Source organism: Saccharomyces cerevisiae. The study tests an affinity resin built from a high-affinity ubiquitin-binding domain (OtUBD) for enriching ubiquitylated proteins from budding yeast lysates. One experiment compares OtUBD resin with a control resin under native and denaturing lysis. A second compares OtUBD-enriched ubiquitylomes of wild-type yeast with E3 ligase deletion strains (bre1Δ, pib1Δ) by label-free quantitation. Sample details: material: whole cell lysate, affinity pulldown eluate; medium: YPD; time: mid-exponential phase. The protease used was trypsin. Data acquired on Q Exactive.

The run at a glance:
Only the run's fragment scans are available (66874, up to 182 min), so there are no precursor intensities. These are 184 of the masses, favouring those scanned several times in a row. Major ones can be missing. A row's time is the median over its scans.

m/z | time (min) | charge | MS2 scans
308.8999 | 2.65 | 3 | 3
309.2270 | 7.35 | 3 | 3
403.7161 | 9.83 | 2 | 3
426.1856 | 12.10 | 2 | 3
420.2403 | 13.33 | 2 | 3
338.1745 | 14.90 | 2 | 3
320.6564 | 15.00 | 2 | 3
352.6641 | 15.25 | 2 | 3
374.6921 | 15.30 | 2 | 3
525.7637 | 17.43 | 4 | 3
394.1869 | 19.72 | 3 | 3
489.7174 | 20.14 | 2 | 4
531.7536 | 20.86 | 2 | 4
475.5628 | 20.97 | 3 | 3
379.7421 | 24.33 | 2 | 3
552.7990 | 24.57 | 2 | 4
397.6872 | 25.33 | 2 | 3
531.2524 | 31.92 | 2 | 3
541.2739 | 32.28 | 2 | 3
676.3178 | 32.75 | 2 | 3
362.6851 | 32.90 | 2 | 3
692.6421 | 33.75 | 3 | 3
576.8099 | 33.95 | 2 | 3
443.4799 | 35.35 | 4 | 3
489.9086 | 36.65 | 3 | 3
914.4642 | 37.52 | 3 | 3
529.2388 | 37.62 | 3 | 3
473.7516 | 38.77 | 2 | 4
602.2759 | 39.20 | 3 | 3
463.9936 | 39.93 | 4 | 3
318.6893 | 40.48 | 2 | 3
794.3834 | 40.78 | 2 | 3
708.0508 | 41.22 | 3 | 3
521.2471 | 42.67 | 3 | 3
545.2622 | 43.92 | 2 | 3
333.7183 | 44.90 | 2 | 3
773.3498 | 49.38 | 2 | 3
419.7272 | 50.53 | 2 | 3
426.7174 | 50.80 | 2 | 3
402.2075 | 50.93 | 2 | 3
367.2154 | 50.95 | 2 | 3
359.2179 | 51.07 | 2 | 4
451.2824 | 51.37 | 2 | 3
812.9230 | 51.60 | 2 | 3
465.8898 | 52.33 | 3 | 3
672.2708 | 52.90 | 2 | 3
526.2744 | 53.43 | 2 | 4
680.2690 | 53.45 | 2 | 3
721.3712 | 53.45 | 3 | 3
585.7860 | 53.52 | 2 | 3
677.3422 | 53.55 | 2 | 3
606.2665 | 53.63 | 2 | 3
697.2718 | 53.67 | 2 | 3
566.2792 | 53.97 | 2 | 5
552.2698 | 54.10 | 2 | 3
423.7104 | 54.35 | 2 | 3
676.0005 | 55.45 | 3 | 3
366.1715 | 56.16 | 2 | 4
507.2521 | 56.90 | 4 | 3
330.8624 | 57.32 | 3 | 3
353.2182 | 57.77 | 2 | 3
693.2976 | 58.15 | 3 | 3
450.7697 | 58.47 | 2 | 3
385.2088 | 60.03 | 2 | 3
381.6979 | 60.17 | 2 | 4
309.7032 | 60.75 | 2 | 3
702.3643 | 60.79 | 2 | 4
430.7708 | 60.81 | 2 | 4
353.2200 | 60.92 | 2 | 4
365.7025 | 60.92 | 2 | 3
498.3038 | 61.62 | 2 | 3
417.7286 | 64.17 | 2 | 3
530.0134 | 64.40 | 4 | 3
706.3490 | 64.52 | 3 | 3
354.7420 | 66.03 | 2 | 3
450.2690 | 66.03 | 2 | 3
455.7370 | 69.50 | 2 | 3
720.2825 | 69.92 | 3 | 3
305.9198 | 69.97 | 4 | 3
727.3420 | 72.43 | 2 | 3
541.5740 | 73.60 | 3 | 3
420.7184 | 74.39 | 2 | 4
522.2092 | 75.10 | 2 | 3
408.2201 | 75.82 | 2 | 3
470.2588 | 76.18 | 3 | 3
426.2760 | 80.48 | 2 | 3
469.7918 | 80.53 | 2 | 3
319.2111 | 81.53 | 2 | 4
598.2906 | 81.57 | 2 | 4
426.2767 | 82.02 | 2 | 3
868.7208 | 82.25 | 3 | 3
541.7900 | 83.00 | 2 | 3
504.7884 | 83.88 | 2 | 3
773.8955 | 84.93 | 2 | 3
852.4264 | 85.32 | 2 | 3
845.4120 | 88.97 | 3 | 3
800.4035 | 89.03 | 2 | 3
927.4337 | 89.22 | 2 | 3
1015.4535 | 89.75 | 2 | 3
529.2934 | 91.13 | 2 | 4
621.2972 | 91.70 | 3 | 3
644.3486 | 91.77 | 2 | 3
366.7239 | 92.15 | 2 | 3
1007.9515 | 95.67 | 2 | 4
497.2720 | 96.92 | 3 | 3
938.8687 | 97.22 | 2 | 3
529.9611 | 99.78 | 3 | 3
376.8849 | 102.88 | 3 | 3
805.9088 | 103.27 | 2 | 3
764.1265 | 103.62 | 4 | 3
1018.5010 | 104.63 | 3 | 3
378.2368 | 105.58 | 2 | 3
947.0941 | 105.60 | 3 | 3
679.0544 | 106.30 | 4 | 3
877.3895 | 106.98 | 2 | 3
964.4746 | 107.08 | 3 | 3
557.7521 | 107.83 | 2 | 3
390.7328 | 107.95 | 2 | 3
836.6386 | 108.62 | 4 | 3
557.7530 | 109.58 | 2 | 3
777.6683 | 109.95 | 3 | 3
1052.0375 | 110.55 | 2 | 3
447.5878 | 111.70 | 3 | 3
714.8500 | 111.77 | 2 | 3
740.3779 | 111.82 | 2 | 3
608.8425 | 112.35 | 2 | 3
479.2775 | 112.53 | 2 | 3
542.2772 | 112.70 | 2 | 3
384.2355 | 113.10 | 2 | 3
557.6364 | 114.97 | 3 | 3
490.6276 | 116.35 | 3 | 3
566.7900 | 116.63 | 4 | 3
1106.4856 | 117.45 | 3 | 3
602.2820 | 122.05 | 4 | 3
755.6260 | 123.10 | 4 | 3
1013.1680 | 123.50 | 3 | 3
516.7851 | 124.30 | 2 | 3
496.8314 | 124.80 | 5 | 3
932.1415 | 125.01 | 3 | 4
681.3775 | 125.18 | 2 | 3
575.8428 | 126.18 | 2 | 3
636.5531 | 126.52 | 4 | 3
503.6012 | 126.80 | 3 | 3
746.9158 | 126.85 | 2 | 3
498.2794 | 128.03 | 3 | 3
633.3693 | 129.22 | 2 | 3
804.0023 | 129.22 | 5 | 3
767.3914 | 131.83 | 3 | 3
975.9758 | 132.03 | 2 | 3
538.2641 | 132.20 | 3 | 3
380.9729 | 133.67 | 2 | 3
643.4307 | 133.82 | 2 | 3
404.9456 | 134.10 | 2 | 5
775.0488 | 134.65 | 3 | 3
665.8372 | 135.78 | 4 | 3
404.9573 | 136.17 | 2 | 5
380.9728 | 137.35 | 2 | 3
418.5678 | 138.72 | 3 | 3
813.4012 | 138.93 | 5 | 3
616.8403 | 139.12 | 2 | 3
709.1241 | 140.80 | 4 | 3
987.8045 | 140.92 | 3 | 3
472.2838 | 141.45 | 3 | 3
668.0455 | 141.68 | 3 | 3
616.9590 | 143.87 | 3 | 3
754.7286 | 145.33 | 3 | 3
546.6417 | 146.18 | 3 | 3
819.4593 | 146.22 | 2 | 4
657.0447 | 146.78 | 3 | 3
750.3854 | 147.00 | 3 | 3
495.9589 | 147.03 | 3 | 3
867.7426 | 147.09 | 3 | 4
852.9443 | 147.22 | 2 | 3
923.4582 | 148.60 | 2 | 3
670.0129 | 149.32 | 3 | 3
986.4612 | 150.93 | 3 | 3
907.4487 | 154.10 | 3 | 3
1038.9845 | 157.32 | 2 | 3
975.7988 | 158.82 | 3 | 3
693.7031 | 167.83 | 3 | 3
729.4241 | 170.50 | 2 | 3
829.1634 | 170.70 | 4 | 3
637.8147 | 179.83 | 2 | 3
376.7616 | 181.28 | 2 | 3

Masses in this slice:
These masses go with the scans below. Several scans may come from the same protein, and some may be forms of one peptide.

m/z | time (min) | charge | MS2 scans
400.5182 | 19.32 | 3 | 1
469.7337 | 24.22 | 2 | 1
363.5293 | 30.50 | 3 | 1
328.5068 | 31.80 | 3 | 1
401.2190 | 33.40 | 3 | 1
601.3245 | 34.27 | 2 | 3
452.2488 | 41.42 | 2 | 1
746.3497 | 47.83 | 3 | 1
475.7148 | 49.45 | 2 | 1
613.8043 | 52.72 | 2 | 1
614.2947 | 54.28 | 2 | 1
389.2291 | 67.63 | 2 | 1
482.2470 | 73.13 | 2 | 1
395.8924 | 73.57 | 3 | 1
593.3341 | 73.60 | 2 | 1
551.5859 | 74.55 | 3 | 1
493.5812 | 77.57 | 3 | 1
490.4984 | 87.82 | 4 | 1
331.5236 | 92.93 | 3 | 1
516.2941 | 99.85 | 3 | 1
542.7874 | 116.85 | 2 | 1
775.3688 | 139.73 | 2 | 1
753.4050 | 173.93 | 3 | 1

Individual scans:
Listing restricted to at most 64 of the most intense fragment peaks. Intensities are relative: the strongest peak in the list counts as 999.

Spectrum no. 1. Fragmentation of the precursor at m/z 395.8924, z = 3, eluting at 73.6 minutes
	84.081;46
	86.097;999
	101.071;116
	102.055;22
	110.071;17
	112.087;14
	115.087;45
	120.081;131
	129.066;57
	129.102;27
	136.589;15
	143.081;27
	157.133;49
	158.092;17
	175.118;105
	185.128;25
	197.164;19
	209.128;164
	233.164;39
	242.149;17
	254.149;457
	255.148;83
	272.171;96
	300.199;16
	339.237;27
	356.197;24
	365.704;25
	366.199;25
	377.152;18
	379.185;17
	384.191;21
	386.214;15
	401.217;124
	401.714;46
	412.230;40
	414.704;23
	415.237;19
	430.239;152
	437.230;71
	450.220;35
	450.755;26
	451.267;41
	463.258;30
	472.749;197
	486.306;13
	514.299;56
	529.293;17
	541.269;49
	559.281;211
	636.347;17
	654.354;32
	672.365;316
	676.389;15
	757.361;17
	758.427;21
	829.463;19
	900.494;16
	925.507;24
Best candidate: KINASELASPR
Conf.: fairly high
Could also be: KINASLEASPR (very low)
The peaks leave doubt about the order of one residue pair.
Protein: Transcriptional activator POG1 (POG1, P40473)
Peak identities under the best match: y1 = 175.118; y2 = 272.171; y2^2 = 136.589; y4 = 430.239; y6 = 672.365; b5 = 514.299; y1-NH3 = 158.092; y2-NH3 = 255.148; y4-H2O = 412.230; y6-H2O = 654.354; a5 = 486.306; internal-LA-CO = 157.133; internal-LA = 185.128; K-NH3 immonium = 84.081; L/I immonium = 86.097; E immonium = 102.055; R-NH3 immonium = 112.087

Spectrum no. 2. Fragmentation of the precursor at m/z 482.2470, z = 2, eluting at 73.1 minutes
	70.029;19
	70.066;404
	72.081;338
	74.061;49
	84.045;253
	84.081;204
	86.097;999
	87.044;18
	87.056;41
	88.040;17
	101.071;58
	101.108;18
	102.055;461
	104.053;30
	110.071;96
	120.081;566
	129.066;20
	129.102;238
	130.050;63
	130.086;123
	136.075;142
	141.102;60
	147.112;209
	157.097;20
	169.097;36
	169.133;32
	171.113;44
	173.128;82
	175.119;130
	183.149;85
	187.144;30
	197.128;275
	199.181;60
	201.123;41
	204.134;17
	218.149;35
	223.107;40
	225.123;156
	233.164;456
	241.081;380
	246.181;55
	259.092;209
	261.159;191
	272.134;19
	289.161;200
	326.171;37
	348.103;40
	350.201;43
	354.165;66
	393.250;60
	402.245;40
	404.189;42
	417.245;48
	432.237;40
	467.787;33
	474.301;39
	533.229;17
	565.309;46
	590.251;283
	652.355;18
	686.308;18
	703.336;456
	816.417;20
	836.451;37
Best candidate: FLLGEDNR
Conf.: high
Could also be: none close
Protein: GID complex subunit 1 (VID30, P53076)
Peak identities: y1 = 175.119; y2 = 289.161; y3 = 404.189; y4 = 533.229; y5 = 590.251; y6 = 703.336; y7 = 816.417; b2 = 261.159; y2-NH3 = 272.134; y6-NH3 = 686.308; a2 = 233.164; internal-LG = 171.113; E-H2O immonium = 84.045; L/I immonium = 86.097; N immonium = 87.056; D immonium = 88.040; E immonium = 102.055; F immonium = 120.081

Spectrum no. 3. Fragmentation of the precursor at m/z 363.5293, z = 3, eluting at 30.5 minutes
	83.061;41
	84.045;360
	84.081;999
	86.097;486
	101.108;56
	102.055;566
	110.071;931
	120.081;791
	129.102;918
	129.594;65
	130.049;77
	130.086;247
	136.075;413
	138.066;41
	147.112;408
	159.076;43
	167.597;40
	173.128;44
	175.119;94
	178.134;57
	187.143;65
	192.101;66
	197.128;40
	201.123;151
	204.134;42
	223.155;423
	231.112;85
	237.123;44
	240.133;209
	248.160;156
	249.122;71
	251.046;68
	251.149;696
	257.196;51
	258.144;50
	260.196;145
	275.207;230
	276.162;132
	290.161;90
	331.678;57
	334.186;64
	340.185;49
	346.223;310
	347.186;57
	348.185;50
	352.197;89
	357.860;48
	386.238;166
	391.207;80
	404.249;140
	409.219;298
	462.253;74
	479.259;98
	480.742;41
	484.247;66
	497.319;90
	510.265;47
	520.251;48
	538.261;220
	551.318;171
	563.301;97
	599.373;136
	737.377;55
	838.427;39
Best candidate: HLTGEFEKK
Conf.: high
Could also be: none close
Protein: GTP-binding nuclear protein GSP1/CNR1 (GSP1, P32835) (or a close relative)
Peak identities: y1 = 147.112; y2 = 275.207; y3 = 404.249; y4 = 551.318; y4^2 = 276.162; y6 = 737.377; y7 = 838.427; b2 = 251.149; b3 = 352.197; b4 = 409.219; b5 = 538.261; y1-H2O = 129.102; y1-NH3 = 130.086; y2-H2O = 257.196; y2-NH3^2 = 129.594; y3-H2O = 386.238; y5-H2O^2 = 331.678; b3-H2O = 334.186; b3-H2O^2 = 167.597; b4-H2O = 391.207; b5-H2O = 520.251; a2 = 223.155; a5 = 510.265; internal-TG = 159.076; internal-EK-H2O = 240.133; internal-EK = 258.144; E-H2O immonium = 84.045; K-NH3 immonium = 84.081; L/I immonium = 86.097; K immonium = 101.108; E immonium = 102.055; H immonium = 110.071; F immonium = 120.081

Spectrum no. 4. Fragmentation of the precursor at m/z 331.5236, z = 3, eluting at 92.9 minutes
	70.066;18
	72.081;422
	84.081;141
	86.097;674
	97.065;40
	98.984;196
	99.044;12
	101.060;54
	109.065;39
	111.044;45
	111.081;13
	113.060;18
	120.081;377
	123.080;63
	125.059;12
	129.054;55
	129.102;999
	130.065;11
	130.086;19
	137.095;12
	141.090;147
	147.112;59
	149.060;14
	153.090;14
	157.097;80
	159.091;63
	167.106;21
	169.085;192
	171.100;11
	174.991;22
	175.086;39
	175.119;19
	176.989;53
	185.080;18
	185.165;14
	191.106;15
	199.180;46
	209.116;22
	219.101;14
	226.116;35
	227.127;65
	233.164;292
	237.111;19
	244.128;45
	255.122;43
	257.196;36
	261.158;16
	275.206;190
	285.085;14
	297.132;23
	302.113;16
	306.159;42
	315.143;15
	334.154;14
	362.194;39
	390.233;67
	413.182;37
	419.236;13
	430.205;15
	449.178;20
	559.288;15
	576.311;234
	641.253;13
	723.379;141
Best candidate: GVLFWDKK
Conf.: high
Could also be: none close
Protein: General transcriptional corepressor TUP1 (TUP1, P16649)
Peak identities: y1 = 147.112; y2 = 275.206; y3 = 390.233; y4 = 576.311; y5 = 723.379; y5^2 = 362.194; b2 = 157.097; y1-NH3 = 130.086; y2-H2O = 257.196; y4-NH3 = 559.288; a2 = 129.102; internal-LF-CO = 233.164; internal-DK = 244.128; internal-LF = 261.158; internal-WD = 302.113; internal-FW-CO = 306.159; internal-FW = 334.154; internal-WDK = 430.205; internal-FWD = 449.178; V immonium = 72.081; K-NH3 immonium = 84.081; L/I immonium = 86.097; F immonium = 120.081; W immonium = 159.091

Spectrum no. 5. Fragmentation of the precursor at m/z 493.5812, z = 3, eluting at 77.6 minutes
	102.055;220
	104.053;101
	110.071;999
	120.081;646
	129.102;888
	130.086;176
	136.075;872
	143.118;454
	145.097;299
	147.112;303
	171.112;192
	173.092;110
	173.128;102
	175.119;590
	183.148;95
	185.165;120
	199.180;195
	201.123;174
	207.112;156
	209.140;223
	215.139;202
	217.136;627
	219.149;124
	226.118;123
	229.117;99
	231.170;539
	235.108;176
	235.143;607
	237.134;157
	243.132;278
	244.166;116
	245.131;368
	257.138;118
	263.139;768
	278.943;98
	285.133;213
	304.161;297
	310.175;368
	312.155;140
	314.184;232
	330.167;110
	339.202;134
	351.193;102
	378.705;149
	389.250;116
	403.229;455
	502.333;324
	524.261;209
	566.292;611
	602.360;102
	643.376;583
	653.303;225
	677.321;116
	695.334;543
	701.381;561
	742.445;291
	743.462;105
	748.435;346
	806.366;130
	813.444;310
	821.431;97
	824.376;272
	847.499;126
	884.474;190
Best candidate: HFKELEEYVER
Conf.: high
Could also be: none close
Protein: Casein kinase II subunit beta (CKB1, P43639)
Peak identities: y1 = 175.119; y2 = 304.161; y3 = 403.229; y4 = 566.292; y5 = 695.334; y6 = 824.376; b2 = 285.133; y5-H2O = 677.321; y6-H2O = 806.366; b4-H2O = 524.261; a2 = 257.138; E immonium = 102.055; H immonium = 110.071; F immonium = 120.081; Y immonium = 136.075

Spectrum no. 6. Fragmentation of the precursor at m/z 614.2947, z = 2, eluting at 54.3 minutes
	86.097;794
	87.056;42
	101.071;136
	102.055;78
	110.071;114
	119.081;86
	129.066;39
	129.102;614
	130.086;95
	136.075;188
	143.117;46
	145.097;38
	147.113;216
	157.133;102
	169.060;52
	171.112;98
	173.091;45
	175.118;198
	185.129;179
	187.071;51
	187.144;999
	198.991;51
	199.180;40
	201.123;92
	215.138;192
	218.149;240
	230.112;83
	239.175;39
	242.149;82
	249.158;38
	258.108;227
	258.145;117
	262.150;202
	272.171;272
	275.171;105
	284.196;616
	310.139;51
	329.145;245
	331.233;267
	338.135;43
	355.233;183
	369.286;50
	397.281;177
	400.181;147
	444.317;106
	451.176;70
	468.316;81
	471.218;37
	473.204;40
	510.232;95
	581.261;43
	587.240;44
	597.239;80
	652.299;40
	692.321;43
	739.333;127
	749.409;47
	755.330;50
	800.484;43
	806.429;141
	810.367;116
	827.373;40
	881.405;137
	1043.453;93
Best candidate: unknown

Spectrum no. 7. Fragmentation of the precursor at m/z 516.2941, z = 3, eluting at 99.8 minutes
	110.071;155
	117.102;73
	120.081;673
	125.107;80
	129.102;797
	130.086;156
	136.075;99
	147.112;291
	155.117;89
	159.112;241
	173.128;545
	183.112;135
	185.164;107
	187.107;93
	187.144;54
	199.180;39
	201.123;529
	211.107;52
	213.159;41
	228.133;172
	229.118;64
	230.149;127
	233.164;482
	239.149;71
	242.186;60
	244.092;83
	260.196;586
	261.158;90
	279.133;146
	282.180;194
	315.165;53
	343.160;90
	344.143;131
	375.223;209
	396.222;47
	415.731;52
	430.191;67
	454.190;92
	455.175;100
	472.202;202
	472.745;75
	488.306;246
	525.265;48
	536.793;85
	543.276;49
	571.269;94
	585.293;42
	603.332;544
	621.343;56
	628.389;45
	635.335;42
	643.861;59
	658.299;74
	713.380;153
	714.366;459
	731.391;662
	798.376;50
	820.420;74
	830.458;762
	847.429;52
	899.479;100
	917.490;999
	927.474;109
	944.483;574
Best candidate: FILTKPGLQAMAEK
Conf.: fairly high
Could also be: none close
Protein: Casein kinase II subunit beta (CKB1, P43639)
Peak identities: y1 = 147.112; y8 = 847.429; y9 = 944.483; y9^2 = 472.745; y10^2 = 536.793; y12^2 = 643.861; b2 = 261.158; y1-H2O = 129.102; y1-NH3 = 130.086; a2 = 233.164; internal-PGLQ = 396.222; F immonium = 120.081

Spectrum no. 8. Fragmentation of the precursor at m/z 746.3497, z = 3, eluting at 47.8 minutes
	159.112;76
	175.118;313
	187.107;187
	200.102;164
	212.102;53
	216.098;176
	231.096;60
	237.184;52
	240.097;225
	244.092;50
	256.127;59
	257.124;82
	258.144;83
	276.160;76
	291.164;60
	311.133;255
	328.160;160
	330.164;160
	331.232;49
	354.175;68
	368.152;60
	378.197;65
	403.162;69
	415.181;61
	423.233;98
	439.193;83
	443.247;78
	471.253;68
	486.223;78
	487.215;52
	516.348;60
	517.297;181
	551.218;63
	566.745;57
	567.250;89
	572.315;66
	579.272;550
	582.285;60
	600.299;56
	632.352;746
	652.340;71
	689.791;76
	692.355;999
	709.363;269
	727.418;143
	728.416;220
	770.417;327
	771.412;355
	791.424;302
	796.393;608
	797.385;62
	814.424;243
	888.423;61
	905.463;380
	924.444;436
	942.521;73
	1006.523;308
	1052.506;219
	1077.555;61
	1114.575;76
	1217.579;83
Best candidate: VSSGNDKNDNEATNVLSNSGSK
Conf.: fairly high
Could also be: none close
Protein: GID complex subunit 1 (VID30, P53076)
Peak identities: y3 = 291.164; y4 = 378.197; y6 = 579.272; y7 = 692.355; y8 = 791.424; y9 = 905.463; y10 = 1006.523; y11 = 1077.555; b2 = 187.107; b3-H2O = 256.127; a2 = 159.112

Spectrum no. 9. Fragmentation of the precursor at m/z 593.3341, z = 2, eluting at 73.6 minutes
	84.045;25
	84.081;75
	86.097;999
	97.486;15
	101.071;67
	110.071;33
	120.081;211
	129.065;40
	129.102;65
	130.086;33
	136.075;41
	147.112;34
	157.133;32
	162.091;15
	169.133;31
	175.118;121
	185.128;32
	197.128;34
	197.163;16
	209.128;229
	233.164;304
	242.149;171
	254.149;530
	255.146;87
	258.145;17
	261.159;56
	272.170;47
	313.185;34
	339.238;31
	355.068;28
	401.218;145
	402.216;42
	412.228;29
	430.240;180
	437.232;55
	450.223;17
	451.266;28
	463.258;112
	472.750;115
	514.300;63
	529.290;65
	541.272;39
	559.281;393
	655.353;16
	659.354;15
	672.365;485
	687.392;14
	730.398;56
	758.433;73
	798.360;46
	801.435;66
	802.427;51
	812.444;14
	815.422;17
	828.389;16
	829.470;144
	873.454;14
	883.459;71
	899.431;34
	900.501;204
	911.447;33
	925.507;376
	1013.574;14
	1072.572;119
The same neutral mass as scan 1, at another charge and at about the same time. Shared peaks include scan 1's b5, y1, y2, y4 and y6.
Best candidate: KINASELASPR
Conf.: medium
Could also be: KINASLEASPR (very low)
The peaks leave doubt about the order of one residue pair.
Protein: Transcriptional activator POG1 (POG1, P40473), if the peptide is right
Peak identities under the best match: y1 = 175.118; y2 = 272.170; y4 = 430.240; y6 = 672.365; y9^2 = 472.750; y10^2 = 529.290; b5 = 514.300; y2-NH3 = 255.146; y4-H2O = 412.228; y6-NH3 = 655.353; E-H2O immonium = 84.045; K-NH3 immonium = 84.081; L/I immonium = 86.097

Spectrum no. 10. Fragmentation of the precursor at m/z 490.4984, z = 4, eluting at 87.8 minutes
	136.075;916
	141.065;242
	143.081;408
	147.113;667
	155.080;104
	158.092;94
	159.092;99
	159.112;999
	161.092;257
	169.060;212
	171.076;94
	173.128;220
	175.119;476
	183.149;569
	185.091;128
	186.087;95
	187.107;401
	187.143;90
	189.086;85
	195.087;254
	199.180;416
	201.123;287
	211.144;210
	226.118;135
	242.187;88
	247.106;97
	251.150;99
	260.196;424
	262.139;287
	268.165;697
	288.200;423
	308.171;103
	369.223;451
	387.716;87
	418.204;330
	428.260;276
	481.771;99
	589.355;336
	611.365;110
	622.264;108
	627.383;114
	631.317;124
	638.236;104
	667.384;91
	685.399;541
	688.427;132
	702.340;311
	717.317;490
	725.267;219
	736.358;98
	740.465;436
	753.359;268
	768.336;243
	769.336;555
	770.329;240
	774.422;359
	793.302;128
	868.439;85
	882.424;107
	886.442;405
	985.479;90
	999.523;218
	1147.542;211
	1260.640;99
Best candidate: none found

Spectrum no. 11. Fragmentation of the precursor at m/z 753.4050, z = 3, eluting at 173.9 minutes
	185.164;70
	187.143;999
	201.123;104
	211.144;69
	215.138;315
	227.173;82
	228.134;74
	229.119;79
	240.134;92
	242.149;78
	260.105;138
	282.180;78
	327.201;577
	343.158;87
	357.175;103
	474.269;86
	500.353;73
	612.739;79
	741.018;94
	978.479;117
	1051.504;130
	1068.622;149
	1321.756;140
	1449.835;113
Best candidate: unknown

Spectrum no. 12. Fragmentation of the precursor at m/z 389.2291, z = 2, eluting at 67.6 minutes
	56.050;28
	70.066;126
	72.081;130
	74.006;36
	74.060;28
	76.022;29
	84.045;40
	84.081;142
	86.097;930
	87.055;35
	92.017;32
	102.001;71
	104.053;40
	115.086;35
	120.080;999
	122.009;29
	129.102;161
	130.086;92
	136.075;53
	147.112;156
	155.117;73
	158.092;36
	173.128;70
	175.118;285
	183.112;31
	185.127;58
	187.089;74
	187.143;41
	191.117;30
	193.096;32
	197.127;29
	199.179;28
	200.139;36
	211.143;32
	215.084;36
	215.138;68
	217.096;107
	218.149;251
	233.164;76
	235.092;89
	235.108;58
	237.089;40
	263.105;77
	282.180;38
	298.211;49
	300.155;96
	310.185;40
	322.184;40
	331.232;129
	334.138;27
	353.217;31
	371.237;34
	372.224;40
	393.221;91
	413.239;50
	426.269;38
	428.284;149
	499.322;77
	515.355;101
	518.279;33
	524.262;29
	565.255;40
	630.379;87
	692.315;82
Best candidate: FDAIIAK
Conf.: high
Could also be: none close
Protein: Actin cytoskeleton-regulatory complex protein PAN1 (PAN1, P32521)
Peak identities: y1 = 147.112; y2 = 218.149; y3 = 331.232; y5 = 515.355; y6 = 630.379; b3 = 334.138; y1-H2O = 129.102; y1-NH3 = 130.086; y2-H2O = 200.139; a2 = 235.108; internal-AI = 185.127; internal-AII = 298.211; internal-DAI = 300.155; internal-DAII = 413.239; K-NH3 immonium = 84.081; L/I immonium = 86.097; F immonium = 120.080

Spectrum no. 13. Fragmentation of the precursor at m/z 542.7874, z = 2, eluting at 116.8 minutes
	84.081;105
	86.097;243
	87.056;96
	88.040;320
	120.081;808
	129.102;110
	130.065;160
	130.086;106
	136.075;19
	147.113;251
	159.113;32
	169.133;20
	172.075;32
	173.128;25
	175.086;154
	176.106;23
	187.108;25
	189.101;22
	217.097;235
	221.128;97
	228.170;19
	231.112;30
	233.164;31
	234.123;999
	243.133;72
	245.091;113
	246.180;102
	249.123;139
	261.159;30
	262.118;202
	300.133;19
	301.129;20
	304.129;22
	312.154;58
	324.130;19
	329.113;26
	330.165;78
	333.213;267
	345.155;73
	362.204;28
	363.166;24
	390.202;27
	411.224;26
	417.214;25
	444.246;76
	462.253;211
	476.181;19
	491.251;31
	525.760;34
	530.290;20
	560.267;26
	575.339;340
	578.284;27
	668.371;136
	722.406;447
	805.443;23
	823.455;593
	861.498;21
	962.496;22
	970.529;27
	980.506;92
Best candidate: NFTFLESVK
Conf.: high
Could also be: none close
Protein: Citrate/oxoglutarate carrier protein (YHM2, Q04013)
Peak identities: y1 = 147.113; y2 = 246.180; y3 = 333.213; y4 = 462.253; y5 = 575.339; y6 = 722.406; y7 = 823.455; y8 = 970.529; b2 = 262.118; b3 = 363.166; y1-H2O = 129.102; y1-NH3 = 130.086; y2-H2O = 228.170; y4-H2O = 444.246; y7-H2O = 805.443; b2-NH3 = 245.091; b3-H2O = 345.155; a1 = 87.056; a2 = 234.123; internal-SV-CO = 159.113; internal-SV = 187.108; internal-FT-CO = 221.128; internal-FT-H2O = 231.112; internal-FL-CO = 233.164; internal-LE = 243.133; internal-FT = 249.123; internal-FL = 261.159; internal-LES-H2O = 312.154; internal-LES = 330.165; internal-TFL = 362.204; internal-FLE = 390.202; internal-TFLE = 491.251; K-NH3 immonium = 84.081; L/I immonium = 86.097; F immonium = 120.081

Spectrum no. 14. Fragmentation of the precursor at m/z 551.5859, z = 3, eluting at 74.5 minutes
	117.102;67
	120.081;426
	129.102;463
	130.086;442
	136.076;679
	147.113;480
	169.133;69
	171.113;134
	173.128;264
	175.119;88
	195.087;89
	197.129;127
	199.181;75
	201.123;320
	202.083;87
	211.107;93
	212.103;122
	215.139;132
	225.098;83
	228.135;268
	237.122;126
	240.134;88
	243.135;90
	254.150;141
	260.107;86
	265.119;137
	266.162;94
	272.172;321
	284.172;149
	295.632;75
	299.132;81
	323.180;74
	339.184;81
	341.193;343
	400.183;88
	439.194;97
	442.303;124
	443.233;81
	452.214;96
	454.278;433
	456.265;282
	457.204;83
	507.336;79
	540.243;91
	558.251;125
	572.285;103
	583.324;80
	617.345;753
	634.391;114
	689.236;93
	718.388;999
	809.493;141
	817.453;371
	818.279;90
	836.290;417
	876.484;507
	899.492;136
Best candidate: TPNSGTC(mmts)EVTYIGHK
Conf.: high
Could also be: none close
Protein: General transcriptional corepressor TUP1 (TUP1, P16649)
Peak identities: y1 = 147.113; y2 = 284.172; y3 = 341.193; y4 = 454.278; y5 = 617.345; y6 = 718.388; y7 = 817.453; b4 = 400.183; b5 = 457.204; b6 = 558.251; b8 = 836.290; y1-H2O = 129.102; y1-NH3 = 130.086; y2-H2O = 266.162; y3-H2O = 323.180; b5-H2O = 439.194; b6-H2O = 540.243; b7-H2O = 689.236; b8-H2O = 818.279; a2 = 171.113; internal-VT-CO = 173.128; internal-GH = 195.087; internal-VT = 201.123; internal-NS = 202.083; internal-PN = 212.103; internal-TY-CO = 237.122; internal-TY = 265.119; internal-PNS = 299.132; Y immonium = 136.076

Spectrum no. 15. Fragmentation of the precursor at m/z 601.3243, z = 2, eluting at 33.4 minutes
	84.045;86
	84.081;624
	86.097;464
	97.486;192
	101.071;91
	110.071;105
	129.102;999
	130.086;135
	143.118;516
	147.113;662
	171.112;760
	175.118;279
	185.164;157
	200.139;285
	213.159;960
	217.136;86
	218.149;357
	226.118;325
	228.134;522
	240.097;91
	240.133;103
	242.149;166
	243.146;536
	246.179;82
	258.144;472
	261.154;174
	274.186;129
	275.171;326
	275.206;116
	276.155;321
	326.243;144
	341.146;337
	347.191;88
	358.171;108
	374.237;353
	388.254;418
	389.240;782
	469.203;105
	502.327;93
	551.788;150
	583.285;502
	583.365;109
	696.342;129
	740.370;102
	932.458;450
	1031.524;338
Best candidate: VAVDNKVEEAK
Conf.: high
Could also be: none close
Protein: Actin cytoskeleton-regulatory complex protein PAN1 (PAN1, P32521)
Peak identities: y1 = 147.113; y2 = 218.149; y3 = 347.191; y8 = 932.458; y9 = 1031.524; y10^2 = 551.788; b2 = 171.112; y1-H2O = 129.102; y1-NH3 = 130.086; y2-H2O = 200.139; a2 = 143.118; internal-DNK = 358.171; E-H2O immonium = 84.045; K-NH3 immonium = 84.081

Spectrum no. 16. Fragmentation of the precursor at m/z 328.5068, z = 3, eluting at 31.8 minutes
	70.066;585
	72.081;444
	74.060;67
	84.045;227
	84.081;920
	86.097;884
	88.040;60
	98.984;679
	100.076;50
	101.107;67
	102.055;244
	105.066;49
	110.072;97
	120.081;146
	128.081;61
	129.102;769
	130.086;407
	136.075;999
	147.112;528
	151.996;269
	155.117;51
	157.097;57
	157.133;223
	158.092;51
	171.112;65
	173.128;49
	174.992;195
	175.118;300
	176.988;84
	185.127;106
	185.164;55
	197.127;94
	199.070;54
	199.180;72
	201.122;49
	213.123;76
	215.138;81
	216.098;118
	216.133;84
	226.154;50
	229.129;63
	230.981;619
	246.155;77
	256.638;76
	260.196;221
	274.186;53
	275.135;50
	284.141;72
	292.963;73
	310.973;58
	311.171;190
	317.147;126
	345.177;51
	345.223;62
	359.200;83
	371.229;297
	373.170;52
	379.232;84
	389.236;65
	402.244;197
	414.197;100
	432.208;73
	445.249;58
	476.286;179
Best candidate: SKESYELK
Conf.: high
Could also be: none close
Protein: Casein kinase II subunit beta (CKB1, P43639)
Peak identities: y1 = 147.112; y1^2 = 74.060; y2 = 260.196; y3 = 389.236; b2 = 216.133; b3 = 345.177; b4 = 432.208; y1-H2O = 129.102; y1-NH3 = 130.086; y3-H2O = 371.229; y5-H2O^2 = 311.171; b4-H2O = 414.197; E-H2O immonium = 84.045; K-NH3 immonium = 84.081; L/I immonium = 86.097; K immonium = 101.107; E immonium = 102.055; Y immonium = 136.075

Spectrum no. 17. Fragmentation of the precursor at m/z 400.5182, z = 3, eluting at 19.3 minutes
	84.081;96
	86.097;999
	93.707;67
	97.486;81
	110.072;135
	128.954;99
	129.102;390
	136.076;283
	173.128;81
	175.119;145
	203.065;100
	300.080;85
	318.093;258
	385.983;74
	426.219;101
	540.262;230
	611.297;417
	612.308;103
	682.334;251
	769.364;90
Best candidate: LSDDSAANNHR
Conf.: high
Could also be: none close
Protein: General transcriptional corepressor TUP1 (TUP1, P16649)
Peak identities: y1 = 175.119; y3 = 426.219; y4 = 540.262; y5 = 611.297; y6 = 682.334; y7 = 769.364; a2 = 173.128; internal-SD = 203.065; internal-SDD-H2O = 300.080; internal-SDD = 318.093; L/I immonium = 86.097; H immonium = 110.072

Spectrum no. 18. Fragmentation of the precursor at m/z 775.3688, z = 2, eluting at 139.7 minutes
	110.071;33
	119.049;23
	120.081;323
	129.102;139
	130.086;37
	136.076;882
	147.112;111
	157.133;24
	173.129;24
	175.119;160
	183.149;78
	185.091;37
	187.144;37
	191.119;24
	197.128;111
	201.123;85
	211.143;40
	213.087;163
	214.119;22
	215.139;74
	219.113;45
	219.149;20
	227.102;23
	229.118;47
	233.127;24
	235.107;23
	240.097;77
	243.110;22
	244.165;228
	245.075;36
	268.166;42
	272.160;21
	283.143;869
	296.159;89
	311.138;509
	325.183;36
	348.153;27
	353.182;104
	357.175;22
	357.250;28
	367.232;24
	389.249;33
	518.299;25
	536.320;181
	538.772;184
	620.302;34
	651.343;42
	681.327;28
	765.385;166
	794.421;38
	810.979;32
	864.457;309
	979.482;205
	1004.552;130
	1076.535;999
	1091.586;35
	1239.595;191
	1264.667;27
Best candidate: YFYPDVNDFTLR
Conf.: high
Could also be: none close
Protein: GID complex subunit 1 (VID30, P53076)
Peak identities: y1 = 175.119; y3 = 389.249; y4 = 536.320; y5 = 651.343; y6 = 765.385; y7 = 864.457; y8 = 979.482; y9 = 1076.535; y9^2 = 538.772; y10 = 1239.595; y10^2 = 620.302; b2 = 311.138; a2 = 283.143; internal-PD-CO = 185.091; internal-TL-CO = 187.144; internal-TL-H2O = 197.128; internal-PD = 213.087; internal-VN = 214.119; internal-TL = 215.139; F immonium = 120.081; Y immonium = 136.076

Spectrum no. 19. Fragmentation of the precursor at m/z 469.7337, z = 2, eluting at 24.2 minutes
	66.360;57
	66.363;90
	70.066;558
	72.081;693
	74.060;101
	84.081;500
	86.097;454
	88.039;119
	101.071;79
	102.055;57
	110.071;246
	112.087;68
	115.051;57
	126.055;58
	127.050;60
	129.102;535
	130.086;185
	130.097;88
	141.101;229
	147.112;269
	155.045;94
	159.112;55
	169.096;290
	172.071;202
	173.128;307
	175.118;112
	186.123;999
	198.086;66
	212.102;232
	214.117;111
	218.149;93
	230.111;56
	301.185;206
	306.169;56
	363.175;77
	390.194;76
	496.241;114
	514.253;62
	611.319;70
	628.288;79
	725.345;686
Best candidate: NVPNW(ox)HR
Conf.: low
Could also be: none close
Protein: GTP-binding nuclear protein GSP1/CNR1 (GSP1, P32835) (or a close relative), if the peptide is right
Peak identities: y1 = 175.118; y3 = 514.253; y4 = 628.288; y5 = 725.345; y5^2 = 363.175; b2 = 214.117; y3-H2O = 496.241; a2 = 186.123; internal-PN = 212.102; P immonium = 70.066; V immonium = 72.081; H immonium = 110.071; R-NH3 immonium = 112.087

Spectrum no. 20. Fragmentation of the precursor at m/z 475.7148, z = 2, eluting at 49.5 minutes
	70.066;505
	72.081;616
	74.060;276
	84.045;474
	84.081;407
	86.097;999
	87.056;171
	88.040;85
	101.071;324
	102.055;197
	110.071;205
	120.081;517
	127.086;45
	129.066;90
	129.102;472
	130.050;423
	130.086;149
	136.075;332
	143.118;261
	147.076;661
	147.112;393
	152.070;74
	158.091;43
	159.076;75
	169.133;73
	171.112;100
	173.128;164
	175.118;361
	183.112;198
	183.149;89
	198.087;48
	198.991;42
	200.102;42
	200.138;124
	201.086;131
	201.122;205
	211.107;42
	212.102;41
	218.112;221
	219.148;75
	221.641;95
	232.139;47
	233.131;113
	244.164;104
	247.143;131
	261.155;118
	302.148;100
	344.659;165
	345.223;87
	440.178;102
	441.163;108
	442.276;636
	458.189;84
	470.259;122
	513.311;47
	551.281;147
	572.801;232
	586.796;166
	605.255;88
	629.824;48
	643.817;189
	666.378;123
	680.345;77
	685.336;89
Best candidate: QVDDFQAQ
Conf.: high
Could also be: none close
Protein: Proteasome subunit beta type-4 (PRE1, P22141)
Peak identities: y1 = 147.076; y2 = 218.112; b4 = 458.189; b5 = 605.255; y1-H2O = 129.066; y1-NH3 = 130.050; y2-H2O = 200.102; y2-NH3 = 201.086; b2-NH3 = 211.107; b4-H2O = 440.178; b4-NH3 = 441.163; a1 = 101.071; a2 = 200.138; V immonium = 72.081; Q-NH3 immonium = 84.045; D immonium = 88.040; F immonium = 120.081

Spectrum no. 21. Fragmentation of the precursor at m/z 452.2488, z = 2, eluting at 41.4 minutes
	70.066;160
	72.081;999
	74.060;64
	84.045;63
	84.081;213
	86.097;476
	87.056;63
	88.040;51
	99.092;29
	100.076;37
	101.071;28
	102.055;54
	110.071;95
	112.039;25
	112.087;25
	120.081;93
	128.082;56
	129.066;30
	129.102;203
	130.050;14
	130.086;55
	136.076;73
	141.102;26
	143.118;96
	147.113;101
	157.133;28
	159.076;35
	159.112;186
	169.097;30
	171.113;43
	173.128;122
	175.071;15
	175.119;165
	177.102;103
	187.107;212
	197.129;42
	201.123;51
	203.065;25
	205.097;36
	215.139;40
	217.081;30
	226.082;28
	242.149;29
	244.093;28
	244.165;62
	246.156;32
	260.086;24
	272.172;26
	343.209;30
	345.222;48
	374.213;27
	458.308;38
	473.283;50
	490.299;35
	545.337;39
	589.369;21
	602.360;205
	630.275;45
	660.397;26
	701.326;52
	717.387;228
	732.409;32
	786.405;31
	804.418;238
Best candidate: VSDGSLVAR
Conf.: high
Could also be: none close
Protein: General transcriptional corepressor TUP1 (TUP1, P16649)
Peak identities: y1 = 175.119; y2 = 246.156; y3 = 345.222; y4 = 458.308; y5 = 545.337; y6 = 602.360; y7 = 717.387; y8 = 804.418; b2 = 187.107; y8-H2O = 786.405; b2-H2O = 169.097; a2 = 159.112; internal-VA-CO = 143.118; internal-VA = 171.113; internal-SL-CO = 173.128; internal-SD-CO = 175.071; internal-SL = 201.123; internal-SD = 203.065; internal-SDG = 260.086; V immonium = 72.081; L/I immonium = 86.097; D immonium = 88.040; R-NH3 immonium = 112.087

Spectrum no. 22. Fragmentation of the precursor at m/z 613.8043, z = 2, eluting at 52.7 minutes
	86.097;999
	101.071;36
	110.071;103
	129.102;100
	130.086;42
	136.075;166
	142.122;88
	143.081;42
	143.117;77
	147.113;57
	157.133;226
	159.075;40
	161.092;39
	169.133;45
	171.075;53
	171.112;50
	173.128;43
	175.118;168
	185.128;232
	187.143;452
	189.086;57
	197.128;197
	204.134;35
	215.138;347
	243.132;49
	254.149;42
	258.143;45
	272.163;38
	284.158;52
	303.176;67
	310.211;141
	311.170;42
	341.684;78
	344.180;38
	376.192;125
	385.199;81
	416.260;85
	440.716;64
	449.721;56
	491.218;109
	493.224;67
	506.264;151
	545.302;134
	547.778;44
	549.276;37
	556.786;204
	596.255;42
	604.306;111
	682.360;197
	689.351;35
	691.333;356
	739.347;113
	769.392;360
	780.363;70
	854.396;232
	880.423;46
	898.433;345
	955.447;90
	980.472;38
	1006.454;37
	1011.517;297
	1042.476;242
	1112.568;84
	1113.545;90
Best candidate: LASTYSIDNSR
Conf.: high
Could also be: none close
Protein: Protein SUR7 (SUR7, P54003)
Peak identities: y1 = 175.118; y3 = 376.192; y4 = 491.218; y5 = 604.306; y6 = 691.333; y7 = 854.396; y8 = 955.447; y9 = 1042.476; b2 = 185.128; b3 = 272.163; b3-H2O = 254.149; a2 = 157.133; L/I immonium = 86.097; Y immonium = 136.075
Probably co-isolated: ITLESHEIQR/2 at m/z 613.33, with b2 = 215.138; y2 = 303.176; y3 = 416.260; y4 = 545.302; y5 = 682.360; y6 = 769.392; y7 = 898.433; y8 = 1011.517; y9 = 1112.568

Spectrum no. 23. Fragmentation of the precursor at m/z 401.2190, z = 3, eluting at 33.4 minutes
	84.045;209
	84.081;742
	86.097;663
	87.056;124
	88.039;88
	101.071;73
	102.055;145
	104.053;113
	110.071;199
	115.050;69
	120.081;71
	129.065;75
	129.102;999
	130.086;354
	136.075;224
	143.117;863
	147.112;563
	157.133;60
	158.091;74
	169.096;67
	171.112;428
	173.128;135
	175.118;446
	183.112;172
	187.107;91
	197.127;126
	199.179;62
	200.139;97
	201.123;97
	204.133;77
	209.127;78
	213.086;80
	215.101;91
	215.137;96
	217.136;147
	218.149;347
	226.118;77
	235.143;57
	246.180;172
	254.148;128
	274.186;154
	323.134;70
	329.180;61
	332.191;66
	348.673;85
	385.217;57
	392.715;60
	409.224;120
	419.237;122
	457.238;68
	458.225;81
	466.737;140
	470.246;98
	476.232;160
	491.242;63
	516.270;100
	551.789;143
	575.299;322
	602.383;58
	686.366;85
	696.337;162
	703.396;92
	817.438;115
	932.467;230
Same neutral mass as scan 15, at another charge and at about the same time. The peaks in common include scan 15's b2, y1, y2, y8 and y10^2.
Best candidate: VAVDNKVEEAK
Conf.: high
Could also be: none close
Protein: Actin cytoskeleton-regulatory complex protein PAN1 (PAN1, P32521)
Peak identities: y1 = 147.112; y2 = 218.149; y4 = 476.232; y5 = 575.299; y6 = 703.396; y7 = 817.438; y7^2 = 409.224; y8 = 932.467; y8^2 = 466.737; y9^2 = 516.270; y10^2 = 551.789; b2 = 171.112; y1-H2O = 129.102; y1-NH3 = 130.086; y2-H2O = 200.139; y2-NH3 = 201.123; y3-H2O = 329.180; y4-H2O = 458.225; y6-NH3 = 686.366; a2 = 143.117; internal-VDNK = 457.238; E-H2O immonium = 84.045; K-NH3 immonium = 84.081; N immonium = 87.056; D immonium = 88.039; E immonium = 102.055

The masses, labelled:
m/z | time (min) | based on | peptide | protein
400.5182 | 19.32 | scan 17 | LSDDSAANNHR | TUP1
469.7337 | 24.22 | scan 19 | NVPNW(ox)HR (only a guess) | GSP1 (or a close relative), if the peptide is right
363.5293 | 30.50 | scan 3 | HLTGEFEKK | GSP1 (or a close relative)
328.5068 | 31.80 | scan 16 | SKESYELK | CKB1
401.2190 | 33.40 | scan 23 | VAVDNKVEEAK | PAN1
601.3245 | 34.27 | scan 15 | VAVDNKVEEAK | PAN1
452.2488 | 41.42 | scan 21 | VSDGSLVAR | TUP1
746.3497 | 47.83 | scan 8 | VSSGNDKNDNEATNVLSNSGSK | VID30
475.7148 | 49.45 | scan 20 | QVDDFQAQ | PRE1
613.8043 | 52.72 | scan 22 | LASTYSIDNSR | SUR7
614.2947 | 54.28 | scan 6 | no label | -
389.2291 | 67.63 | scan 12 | FDAIIAK | PAN1
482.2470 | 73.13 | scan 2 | FLLGEDNR | VID30
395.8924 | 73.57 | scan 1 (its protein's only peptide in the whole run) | KINASELASPR | POG1 (rests on one peptide)
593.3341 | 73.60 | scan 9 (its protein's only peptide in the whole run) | KINASELASPR (uncertain) | POG1, if the peptide is right (rests on one peptide)
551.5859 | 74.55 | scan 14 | TPNSGTC(mmts)EVTYIGHK | TUP1
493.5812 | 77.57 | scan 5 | HFKELEEYVER | CKB1
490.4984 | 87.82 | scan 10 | no label | -
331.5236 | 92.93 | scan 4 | GVLFWDKK | TUP1
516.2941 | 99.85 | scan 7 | FILTKPGLQAMAEK | CKB1
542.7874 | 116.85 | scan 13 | NFTFLESVK | YHM2
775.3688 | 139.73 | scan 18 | YFYPDVNDFTLR | VID30
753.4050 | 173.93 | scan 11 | no label | -

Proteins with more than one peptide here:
- Scans 2, 8 and 18: 3 peptides of GID complex subunit 1 (VID30, P53076). These scans cover residues 103-114, 287-308 and 679-686 of its 958 residues.
- Scans 4, 14, 17 and 21: 4 peptides of General transcriptional corepressor TUP1 (TUP1, P16649). These scans cover residues 372-391, 616-630 and 653-660 of its 713 residues.
- Scans 5, 7 and 16: 3 peptides of Casein kinase II subunit beta (CKB1, P43639). These scans cover residues 134-147, 217-227 and 229-236 of its 278 residues.
- Scans 12, 15 and 23: 2 peptides of Actin cytoskeleton-regulatory complex protein PAN1 (PAN1, P32521). These scans cover residues 822-828 and 1290-1300 of its 1480 residues.